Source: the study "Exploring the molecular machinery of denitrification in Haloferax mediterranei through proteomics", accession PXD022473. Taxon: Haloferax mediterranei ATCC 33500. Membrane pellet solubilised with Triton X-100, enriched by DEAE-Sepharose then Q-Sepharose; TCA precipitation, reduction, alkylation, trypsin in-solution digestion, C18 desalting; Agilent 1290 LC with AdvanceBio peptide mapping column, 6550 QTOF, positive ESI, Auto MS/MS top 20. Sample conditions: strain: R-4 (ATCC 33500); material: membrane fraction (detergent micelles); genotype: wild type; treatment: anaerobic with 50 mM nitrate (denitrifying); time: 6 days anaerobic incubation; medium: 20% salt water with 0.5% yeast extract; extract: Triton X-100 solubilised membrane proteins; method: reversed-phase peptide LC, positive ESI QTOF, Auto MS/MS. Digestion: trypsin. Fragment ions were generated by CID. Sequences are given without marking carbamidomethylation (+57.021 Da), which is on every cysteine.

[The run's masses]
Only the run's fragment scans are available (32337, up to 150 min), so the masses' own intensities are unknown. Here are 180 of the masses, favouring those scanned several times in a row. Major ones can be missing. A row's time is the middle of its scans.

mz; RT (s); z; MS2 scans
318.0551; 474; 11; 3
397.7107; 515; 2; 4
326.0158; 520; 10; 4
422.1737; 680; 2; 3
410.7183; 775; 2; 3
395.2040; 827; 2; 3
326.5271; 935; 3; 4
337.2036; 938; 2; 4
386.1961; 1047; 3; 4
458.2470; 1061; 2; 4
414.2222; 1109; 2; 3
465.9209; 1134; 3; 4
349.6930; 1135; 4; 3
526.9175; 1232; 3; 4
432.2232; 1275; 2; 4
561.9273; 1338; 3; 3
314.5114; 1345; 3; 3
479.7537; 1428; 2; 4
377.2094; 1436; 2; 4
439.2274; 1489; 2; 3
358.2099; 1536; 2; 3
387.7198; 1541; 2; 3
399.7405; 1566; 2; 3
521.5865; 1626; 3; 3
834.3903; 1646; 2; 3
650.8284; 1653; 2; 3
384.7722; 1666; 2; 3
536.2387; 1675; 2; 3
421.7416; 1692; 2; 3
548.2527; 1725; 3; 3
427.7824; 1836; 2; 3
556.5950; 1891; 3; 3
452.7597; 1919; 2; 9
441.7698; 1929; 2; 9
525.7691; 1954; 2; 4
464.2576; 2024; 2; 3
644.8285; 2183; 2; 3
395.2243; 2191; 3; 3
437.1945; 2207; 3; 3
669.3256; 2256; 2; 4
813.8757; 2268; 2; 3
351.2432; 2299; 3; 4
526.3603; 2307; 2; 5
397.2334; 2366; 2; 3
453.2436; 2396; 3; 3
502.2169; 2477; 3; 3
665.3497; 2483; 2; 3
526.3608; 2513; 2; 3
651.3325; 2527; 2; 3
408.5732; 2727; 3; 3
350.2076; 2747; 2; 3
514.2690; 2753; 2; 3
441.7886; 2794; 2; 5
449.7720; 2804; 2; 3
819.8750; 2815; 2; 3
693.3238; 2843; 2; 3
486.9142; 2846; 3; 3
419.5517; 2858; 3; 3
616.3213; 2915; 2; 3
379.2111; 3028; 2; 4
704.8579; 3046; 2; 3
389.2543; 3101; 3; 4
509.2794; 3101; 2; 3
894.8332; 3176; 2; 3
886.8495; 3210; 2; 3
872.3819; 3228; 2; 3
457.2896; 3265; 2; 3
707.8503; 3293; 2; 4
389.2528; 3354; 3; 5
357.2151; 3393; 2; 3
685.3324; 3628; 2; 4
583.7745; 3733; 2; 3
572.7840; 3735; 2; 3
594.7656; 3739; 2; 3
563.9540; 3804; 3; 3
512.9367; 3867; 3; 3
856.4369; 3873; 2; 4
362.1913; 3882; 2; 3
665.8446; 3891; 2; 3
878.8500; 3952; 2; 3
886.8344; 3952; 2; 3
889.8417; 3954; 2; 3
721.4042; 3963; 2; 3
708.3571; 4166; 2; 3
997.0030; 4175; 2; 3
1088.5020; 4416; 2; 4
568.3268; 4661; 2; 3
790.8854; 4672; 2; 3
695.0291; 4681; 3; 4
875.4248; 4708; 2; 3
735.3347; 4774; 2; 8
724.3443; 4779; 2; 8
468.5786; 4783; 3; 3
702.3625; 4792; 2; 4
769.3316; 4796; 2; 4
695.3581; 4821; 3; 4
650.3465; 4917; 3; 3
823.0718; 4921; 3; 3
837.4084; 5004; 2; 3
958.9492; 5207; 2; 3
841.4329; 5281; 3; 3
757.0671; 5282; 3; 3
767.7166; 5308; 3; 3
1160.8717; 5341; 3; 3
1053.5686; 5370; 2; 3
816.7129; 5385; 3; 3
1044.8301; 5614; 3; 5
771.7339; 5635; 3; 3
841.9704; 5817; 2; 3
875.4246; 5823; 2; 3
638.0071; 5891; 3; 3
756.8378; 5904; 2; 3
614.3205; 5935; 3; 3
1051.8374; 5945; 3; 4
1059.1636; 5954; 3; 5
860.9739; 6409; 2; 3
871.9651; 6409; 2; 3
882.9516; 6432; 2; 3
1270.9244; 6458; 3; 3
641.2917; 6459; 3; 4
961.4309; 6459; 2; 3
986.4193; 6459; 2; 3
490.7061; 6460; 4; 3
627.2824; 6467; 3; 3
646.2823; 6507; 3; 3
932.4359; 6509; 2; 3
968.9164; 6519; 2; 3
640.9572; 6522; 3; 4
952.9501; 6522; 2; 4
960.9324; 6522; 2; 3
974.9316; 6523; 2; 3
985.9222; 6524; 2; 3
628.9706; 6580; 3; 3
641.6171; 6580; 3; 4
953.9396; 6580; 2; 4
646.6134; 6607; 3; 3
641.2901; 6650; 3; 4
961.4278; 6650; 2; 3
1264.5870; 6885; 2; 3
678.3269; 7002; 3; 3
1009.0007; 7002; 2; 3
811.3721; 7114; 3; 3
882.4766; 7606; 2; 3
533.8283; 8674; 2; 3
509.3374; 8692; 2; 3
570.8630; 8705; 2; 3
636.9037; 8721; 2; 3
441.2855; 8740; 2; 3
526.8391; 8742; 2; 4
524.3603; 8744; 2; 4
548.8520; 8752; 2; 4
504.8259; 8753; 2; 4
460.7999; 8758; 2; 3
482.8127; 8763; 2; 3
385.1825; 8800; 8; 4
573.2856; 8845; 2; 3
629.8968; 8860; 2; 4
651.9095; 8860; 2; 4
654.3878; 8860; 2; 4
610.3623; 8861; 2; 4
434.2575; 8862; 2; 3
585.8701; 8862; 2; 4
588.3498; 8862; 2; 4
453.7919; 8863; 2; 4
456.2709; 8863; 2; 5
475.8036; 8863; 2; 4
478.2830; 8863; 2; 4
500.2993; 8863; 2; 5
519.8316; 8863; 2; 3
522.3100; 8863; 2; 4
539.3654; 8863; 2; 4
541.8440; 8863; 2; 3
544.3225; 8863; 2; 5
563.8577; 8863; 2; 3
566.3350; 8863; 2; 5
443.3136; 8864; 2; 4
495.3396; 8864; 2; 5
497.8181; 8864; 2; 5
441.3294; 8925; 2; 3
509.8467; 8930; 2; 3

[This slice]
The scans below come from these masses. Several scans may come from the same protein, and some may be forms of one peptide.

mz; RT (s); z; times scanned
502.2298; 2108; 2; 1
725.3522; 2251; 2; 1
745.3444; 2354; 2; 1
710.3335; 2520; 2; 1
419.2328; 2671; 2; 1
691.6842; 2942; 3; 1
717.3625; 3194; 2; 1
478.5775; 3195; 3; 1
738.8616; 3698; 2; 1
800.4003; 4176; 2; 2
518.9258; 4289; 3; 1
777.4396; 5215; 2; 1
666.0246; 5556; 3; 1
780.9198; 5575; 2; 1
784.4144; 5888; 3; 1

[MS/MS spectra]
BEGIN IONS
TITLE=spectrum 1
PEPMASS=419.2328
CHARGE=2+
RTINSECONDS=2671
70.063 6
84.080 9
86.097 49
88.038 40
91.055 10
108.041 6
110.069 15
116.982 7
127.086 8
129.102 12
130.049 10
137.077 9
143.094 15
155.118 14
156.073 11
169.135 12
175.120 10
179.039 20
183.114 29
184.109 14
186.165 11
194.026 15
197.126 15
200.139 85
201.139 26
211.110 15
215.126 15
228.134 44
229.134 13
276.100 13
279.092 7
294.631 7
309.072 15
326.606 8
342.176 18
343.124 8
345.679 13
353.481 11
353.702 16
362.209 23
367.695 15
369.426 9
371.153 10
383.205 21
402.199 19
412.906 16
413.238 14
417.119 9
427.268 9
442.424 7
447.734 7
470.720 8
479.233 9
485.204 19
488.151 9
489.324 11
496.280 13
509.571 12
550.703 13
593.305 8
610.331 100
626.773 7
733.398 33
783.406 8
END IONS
Assignments:
imm. L/I 86.097
imm. H 110.069
a2 200.139
b2-NH3 211.110
b2 228.134
b3 342.176
y6-NH3(2+) 353.702
y6(2+) 362.209
y3 383.205
y4 496.280
y5-NH3 593.305
y5 610.331
Peptide: NINLNIH
Confidence: moderate, 80%

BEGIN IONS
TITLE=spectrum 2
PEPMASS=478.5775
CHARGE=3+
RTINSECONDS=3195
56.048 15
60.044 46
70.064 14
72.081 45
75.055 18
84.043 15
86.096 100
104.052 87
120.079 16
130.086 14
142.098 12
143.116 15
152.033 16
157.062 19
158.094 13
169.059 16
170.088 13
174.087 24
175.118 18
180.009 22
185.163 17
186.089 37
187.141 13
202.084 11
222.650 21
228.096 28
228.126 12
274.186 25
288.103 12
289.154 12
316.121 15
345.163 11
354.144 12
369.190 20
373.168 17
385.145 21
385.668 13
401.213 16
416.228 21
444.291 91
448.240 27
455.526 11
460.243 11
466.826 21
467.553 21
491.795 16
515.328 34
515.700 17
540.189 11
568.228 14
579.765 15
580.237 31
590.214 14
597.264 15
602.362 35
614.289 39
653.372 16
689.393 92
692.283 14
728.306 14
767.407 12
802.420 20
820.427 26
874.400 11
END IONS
Assignments:
imm. S 60.044
imm. V 72.081
imm. Q-NH3 84.043
imm. L/I 86.096
imm. M 104.052
a2 158.094
b2-NH3 169.059
int(NS-CO) 174.087
y1 175.118
b2 186.089
int(NS) 202.084
y4(2+) 222.650
y2 274.186
y4 444.291
y5 515.328
b7-NH3 597.264
y6 602.362
b7 614.289
y7 689.393
b8-NH3 728.306
y8-H2O 802.420
y8 820.427
Peptide: GQNSGGLMSSAGLVR
Confidence: very high, 99%

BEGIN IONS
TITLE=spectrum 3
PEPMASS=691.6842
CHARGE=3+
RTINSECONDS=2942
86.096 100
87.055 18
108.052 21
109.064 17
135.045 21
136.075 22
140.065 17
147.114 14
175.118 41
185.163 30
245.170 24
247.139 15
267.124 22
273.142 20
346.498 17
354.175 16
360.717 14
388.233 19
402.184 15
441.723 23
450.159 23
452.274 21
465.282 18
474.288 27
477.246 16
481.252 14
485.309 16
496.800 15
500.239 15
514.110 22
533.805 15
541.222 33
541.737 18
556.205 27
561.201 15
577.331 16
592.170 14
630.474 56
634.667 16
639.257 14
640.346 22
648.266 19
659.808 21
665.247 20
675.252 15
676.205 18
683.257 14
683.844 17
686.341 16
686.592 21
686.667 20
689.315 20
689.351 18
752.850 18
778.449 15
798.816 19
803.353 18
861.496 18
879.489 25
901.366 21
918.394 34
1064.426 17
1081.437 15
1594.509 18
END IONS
Assignments:
imm. L/I 86.096
imm. N 87.055
imm. Y 136.075
y1 175.118
y3 388.233
y7(2+) 402.184
int(YDNG) 450.159
b4 465.282
int(THK[Carbamyl]A) 481.252
b9(2+) 496.800
y9(2+) 541.222
b12-H2O(2+) 683.844
y6 689.315
b7 778.449
y7 803.353
b8-H2O 861.496
b8 879.489
y8-NH3 901.366
y8 918.394
y9-NH3 1064.426
y9 1081.437
Peptide: LLTHK[Carbamyl]AATLYDNGEDVNR
Confidence: very low, 35%

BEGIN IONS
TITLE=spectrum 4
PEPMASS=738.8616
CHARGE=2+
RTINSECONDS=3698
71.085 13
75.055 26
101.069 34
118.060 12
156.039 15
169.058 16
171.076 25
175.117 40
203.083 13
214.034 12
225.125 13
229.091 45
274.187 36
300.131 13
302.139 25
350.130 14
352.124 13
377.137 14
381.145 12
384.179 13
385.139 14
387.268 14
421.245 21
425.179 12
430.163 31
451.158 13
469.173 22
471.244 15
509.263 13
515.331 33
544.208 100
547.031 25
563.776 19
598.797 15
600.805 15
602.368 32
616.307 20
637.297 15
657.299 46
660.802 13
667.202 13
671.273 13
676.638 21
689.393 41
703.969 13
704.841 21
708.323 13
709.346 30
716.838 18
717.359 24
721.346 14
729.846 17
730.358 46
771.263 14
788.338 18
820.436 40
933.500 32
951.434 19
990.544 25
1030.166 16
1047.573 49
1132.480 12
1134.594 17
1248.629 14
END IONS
Relative to scan 2, the neutral mass is about 43.00 Da heavier. Shared peaks include scan 2's y1, y2, y5, y6, y7 and y8. Moved by the same mass: that scan's b2 to 229.091, b7 to 657.299.
Assignments:
imm. Q 101.069
y1 175.117
b2 229.091
y2 274.187
y3 387.268
b4 430.163
b5-H2O 469.173
y5 515.331
b6 544.208
y6 602.368
y13-NH3(2+) 616.307
b7 657.299
y7 689.393
parent-H2O(2+) 729.846
parent-NH3(2+) 730.358
b8 788.338
y8 820.436
y10 990.544
y11 1047.573
y12 1134.594
y13 1248.629
Peptide: [Carbamyl]-GQNSGGLMSSAGLVR
Confidence: high, 90%

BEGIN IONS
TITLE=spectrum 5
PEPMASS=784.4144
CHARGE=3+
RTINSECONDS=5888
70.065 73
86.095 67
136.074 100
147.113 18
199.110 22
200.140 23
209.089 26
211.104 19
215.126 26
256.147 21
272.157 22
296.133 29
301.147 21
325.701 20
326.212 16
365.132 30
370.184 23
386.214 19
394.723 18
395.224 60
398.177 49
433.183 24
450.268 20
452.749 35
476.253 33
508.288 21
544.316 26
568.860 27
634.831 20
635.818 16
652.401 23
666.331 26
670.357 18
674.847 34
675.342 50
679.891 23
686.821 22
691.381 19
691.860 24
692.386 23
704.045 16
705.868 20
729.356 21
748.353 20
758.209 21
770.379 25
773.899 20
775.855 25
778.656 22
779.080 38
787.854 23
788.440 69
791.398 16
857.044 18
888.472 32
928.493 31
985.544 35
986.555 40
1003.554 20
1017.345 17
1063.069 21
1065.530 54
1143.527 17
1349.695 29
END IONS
Assignments:
imm. P 70.065
imm. L/I 86.095
imm. Y 136.074
a2 199.110
b2-H2O 209.089
int(TGH) 296.133
y7-NH3(2+) 386.214
y7(2+) 394.723
b9(2+) 452.749
y8(2+) 476.253
y5 544.316
b12-H2O(2+) 634.831
y11-NH3(2+) 666.331
y11(2+) 674.847
y6 691.381
b13-H2O(2+) 691.860
b14-NH3(2+) 773.899
y7 788.440
b8 791.398
y16(2+) 928.493
b10-H2O 985.544
b10-H2O M+1 986.555
b10 1003.554
y19(2+) 1063.069
y9 1065.530
Peptide: EPLGVTGHIVPWNYPFQLAGR
Confidence: very high, 99%

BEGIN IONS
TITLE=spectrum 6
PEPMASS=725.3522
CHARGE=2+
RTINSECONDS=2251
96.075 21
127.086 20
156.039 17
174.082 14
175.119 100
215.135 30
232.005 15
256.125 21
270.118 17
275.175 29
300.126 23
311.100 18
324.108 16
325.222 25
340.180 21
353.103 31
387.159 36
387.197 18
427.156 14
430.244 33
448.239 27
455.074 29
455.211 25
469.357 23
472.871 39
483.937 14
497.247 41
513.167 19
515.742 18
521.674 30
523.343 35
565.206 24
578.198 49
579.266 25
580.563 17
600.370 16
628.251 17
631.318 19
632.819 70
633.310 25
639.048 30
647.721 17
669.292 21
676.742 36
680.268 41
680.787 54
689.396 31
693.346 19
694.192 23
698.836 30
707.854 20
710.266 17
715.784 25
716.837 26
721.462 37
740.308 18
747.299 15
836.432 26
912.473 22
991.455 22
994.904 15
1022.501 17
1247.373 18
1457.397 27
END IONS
Assignments:
y1 175.119
b3 300.126
b4 387.159
b5-NH3 427.156
y13(2+) 632.819
y7 689.396
y8 836.432
Peptide: GQNSGGLM[Oxidation]SSAGLVR
Confidence: high, 90%

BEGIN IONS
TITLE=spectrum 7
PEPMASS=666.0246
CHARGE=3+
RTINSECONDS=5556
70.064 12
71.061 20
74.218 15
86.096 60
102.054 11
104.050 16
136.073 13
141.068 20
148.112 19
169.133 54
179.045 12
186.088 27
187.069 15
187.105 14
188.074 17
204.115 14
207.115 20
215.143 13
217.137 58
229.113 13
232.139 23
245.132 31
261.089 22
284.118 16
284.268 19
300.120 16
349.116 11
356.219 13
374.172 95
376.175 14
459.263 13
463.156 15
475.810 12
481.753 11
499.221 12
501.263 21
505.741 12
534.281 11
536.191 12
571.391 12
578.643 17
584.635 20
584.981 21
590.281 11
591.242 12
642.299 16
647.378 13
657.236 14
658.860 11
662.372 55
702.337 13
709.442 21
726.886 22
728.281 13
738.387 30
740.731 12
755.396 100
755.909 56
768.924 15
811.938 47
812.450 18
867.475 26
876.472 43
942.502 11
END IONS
Assignments:
imm. L/I 86.096
imm. E 102.054
imm. M 104.050
int(GE) 187.069
a2 217.137
y2 232.139
b2 245.132
int(ME) 261.089
b3 374.172
y5 571.391
y12(2+) 662.372
y13(2+) 726.886
y14(2+) 755.396
y15(2+) 811.938
y16-H2O(2+) 867.475
y16(2+) 876.472
Peptide: LMEIGEGTSEIQHLIIGR
Confidence: high, 90%

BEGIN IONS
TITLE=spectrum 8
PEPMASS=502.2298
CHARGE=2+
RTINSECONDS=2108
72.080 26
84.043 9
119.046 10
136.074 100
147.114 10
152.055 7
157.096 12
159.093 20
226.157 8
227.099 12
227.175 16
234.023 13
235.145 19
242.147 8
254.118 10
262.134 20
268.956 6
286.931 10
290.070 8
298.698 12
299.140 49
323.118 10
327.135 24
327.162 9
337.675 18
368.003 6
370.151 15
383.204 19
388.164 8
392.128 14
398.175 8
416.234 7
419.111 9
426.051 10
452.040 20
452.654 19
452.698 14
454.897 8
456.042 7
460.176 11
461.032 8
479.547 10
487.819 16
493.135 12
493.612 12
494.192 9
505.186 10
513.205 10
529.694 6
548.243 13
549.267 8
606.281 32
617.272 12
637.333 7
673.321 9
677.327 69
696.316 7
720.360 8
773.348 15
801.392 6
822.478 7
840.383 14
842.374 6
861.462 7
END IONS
Assignments:
imm. Y 136.074
y1 147.114
imm. W 159.093
a2 299.140
b2 327.135
b3 398.175
y4 549.267
y5 606.281
y6 677.327
y7 840.383
Peptide: YYAGWTDK
Confidence: very high, 99%

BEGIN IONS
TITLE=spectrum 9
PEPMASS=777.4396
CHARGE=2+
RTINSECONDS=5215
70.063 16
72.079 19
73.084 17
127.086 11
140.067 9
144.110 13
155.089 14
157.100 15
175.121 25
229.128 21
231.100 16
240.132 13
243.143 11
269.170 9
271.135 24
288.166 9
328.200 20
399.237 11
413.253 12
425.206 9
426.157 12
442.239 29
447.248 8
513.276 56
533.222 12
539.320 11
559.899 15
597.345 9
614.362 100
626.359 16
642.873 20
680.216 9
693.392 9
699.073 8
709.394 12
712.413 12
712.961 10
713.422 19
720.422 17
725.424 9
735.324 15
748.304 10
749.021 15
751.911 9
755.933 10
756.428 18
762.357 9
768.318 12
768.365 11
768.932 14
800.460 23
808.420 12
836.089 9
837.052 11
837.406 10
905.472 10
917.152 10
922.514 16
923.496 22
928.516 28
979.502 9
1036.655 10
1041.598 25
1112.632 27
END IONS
Assignments: no ion series assigned
Peptide: unassigned

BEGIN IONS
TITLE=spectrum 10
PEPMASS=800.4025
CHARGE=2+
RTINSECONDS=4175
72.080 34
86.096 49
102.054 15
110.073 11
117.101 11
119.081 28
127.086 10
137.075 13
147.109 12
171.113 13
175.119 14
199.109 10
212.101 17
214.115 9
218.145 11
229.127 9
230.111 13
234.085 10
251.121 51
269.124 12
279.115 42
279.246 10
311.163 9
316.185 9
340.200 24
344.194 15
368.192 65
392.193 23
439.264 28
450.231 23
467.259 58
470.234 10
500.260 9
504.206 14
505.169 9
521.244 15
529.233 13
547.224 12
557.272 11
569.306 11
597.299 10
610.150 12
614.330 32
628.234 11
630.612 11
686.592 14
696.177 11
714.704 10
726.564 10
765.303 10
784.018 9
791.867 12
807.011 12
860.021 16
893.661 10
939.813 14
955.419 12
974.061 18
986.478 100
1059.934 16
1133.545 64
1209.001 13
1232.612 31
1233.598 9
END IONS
Assignments:
imm. V 72.080
imm. L/I 86.096
a2 127.086
b3 269.124
a4 340.200
int(VFP) 344.194
b4 368.192
a5 439.264
b5-NH3 450.231
b5 467.259
b6-NH3 597.299
b6 614.330
y10 986.478
y11 1133.545
y12 1232.612
Peptide: GPNVVFPDADLDAAAK
Confidence: high, 90%

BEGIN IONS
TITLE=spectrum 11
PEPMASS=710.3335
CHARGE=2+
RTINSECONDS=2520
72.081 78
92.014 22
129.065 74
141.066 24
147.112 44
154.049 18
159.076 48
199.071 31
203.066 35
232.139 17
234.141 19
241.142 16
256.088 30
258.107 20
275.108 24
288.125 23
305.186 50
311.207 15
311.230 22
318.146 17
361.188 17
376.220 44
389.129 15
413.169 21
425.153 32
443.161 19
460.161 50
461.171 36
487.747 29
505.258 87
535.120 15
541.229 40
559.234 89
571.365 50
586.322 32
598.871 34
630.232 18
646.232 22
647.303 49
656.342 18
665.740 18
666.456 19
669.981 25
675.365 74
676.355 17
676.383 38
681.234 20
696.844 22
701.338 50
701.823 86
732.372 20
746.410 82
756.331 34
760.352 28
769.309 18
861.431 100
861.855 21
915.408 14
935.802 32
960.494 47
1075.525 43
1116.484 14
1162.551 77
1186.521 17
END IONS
Assignments:
imm. V 72.081
b2 129.065
int(AS-H2O) 141.066
y1 147.112
int(AS) 159.076
int(SD) 203.066
y2 234.141
b3 258.107
y3 305.186
y4 376.220
int(GESD) 389.129
b5 460.161
y5 505.258
b6-H2O 541.229
b6 559.234
y6-H2O 586.322
y7 675.365
parent-H2O(2+) 701.338
parent-NH3(2+) 701.823
y8 746.410
y9 861.431
b10 915.408
y10 960.494
y11 1075.525
y12 1162.551
b13 1186.521
Peptide: AGESDVDAAVEAASK
Confidence: very high, 99%

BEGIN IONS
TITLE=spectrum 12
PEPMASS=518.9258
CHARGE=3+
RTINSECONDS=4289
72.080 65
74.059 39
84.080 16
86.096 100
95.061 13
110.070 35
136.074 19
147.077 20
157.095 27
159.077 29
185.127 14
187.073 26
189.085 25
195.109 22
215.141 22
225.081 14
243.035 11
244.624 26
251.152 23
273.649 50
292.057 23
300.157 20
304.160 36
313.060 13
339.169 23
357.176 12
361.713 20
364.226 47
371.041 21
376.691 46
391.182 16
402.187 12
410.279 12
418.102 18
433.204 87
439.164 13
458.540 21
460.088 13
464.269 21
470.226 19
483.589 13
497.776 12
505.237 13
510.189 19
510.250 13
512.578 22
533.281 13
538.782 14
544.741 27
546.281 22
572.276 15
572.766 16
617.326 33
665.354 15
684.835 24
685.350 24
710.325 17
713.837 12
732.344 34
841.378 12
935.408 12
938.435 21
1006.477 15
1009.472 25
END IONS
Assignments:
imm. L/I 86.096
imm. H 110.070
a2 159.077
b2 187.073
y4(2+) 273.649
b3 300.157
y2 304.160
b7(2+) 376.691
y3 433.204
b10(2+) 505.237
y4 546.281
y5 617.326
y6 732.344
b9 938.435
b10 1009.472
Peptide: GELLHAMADAIEER
Confidence: very high, 99%

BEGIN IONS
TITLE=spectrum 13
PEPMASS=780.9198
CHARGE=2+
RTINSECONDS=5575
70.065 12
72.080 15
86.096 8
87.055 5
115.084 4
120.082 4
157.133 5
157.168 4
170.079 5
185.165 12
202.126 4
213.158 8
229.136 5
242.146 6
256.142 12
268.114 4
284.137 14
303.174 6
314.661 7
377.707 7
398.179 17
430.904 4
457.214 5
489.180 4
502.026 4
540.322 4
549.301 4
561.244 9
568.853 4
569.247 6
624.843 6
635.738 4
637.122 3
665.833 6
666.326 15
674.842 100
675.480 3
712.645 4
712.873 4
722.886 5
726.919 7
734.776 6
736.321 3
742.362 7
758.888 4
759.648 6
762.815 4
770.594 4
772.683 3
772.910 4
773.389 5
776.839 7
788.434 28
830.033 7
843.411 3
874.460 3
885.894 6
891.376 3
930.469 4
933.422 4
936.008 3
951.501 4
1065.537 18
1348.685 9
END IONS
Against scan 5, this peptide measures about 790.40 Da lighter. The peaks in common include that scan's y7, y9 and y11(2+). Moved by the same mass: that scan's b10 to 213.158 (b2 here).
Assignments:
imm. P 70.065
imm. V 72.080
imm. L/I 86.096
imm. N 87.055
imm. F 120.082
a2 185.165
b2 213.158
int(QL) 242.146
int(PW-CO) 256.142
int(PW) 284.137
y3 303.174
int(PWN) 398.179
int(PWNY) 561.244
y11-NH3(2+) 666.326
y11(2+) 674.842
b6 773.389
y7 788.434
y8 951.501
y9 1065.537
Peptide: IVPWNYPFQLAGR
Confidence: moderate, 80%

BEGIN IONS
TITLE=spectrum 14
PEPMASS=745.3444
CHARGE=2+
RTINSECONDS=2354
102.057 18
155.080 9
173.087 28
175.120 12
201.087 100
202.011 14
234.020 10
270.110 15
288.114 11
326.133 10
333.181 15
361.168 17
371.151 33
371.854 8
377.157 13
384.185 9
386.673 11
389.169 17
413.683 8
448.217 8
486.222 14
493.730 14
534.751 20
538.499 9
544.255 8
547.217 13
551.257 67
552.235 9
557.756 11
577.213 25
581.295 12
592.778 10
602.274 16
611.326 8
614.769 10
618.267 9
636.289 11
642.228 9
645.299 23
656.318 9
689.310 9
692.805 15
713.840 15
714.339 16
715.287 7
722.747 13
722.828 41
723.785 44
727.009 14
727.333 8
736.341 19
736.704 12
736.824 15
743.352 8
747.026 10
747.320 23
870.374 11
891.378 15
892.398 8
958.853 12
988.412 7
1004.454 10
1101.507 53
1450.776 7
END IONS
Assignments:
y1 175.120
b2 201.087
b3-H2O 270.110
b3 288.114
a4 361.168
b4-H2O 371.151
b4 389.169
b5 486.222
y10-H2O(2+) 493.730
y11(2+) 551.257
y5 577.213
b6-H2O 581.295
y12-H2O(2+) 592.778
y13-H2O(2+) 636.289
y13(2+) 645.299
b7 656.318
parent-H2O(2+) 736.341
parent-NH3(2+) 736.824
b8 743.352
y7 747.320
y9 891.378
y10 1004.454
y11 1101.507
Peptide: AESTPLGSGIDDDGR
Confidence: very high, 99%

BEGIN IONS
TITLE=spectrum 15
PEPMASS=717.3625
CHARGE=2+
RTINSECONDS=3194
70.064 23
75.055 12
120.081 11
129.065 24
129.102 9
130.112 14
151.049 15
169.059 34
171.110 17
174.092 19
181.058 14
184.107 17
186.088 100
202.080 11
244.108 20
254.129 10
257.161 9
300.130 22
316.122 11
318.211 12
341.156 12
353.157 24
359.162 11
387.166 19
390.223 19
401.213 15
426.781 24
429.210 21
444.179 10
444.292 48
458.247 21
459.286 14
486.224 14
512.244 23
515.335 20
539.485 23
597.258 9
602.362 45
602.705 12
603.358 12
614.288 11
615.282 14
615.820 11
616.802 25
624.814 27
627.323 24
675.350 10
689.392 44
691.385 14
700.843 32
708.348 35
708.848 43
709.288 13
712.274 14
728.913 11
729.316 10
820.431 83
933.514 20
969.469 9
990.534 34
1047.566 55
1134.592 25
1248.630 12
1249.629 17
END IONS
The same neutral mass as scan 2, at another charge and at about the same time. The peaks in common include scan 2's b2, b7, y4, y5, y6, y7 and y8.
Assignments:
int(AG) 129.065
b2-NH3 169.059
b2 186.088
int(NS) 202.080
y2-NH3 257.161
b3 300.130
int(NSGG) 316.122
b4 387.166
b5 444.179
y4 444.292
y5 515.335
b7-NH3 597.258
y6 602.362
b7 614.288
y13-H2O(2+) 615.820
y13(2+) 624.814
y7 689.392
parent-H2O(2+) 708.348
parent-NH3(2+) 708.848
y8 820.431
y9 933.514
y10 990.534
y11 1047.566
y12 1134.592
y13 1248.630
y13 M+1 1249.629
Peptide: GQNSGGLMSSAGLVR
Confidence: very high, 99%

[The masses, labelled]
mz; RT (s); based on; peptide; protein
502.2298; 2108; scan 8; YYAGWTDK; aldY5
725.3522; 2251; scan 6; GQNSGGLM[Oxidation]SSAGLVR; secG
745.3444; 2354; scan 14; AESTPLGSGIDDDGR; aldY5
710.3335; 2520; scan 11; AGESDVDAAVEAASK; aldY5
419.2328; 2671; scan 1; NINLNIH (uncertain); aldY5, if the peptide is right
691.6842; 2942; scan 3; LLTHK[Carbamyl]AATLYDNGEDVNR (only a guess); acd, if the peptide is right
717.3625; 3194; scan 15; GQNSGGLMSSAGLVR; secG
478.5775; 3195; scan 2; GQNSGGLMSSAGLVR; secG
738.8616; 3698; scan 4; [Carbamyl]-GQNSGGLMSSAGLVR; secG
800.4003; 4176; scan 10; GPNVVFPDADLDAAAK; aldY5
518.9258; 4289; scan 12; GELLHAMADAIEER; aldY5
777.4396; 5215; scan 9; unknown; -
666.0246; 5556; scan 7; LMEIGEGTSEIQHLIIGR; acd
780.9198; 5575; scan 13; IVPWNYPFQLAGR (uncertain); aldY5, if the peptide is right
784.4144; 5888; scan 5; EPLGVTGHIVPWNYPFQLAGR; aldY5

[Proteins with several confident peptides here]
- Scans 5, 8, 10, 11, 12 and 14: 6 peptides of Aldehyde dehydrogenase (aldY5, I3RB84). These scans cover residues 41-55, 72-85, 117-124, 143-163, 258-273 and 311-325 of its 483 residues. Scans 1 and 13 may belong here too.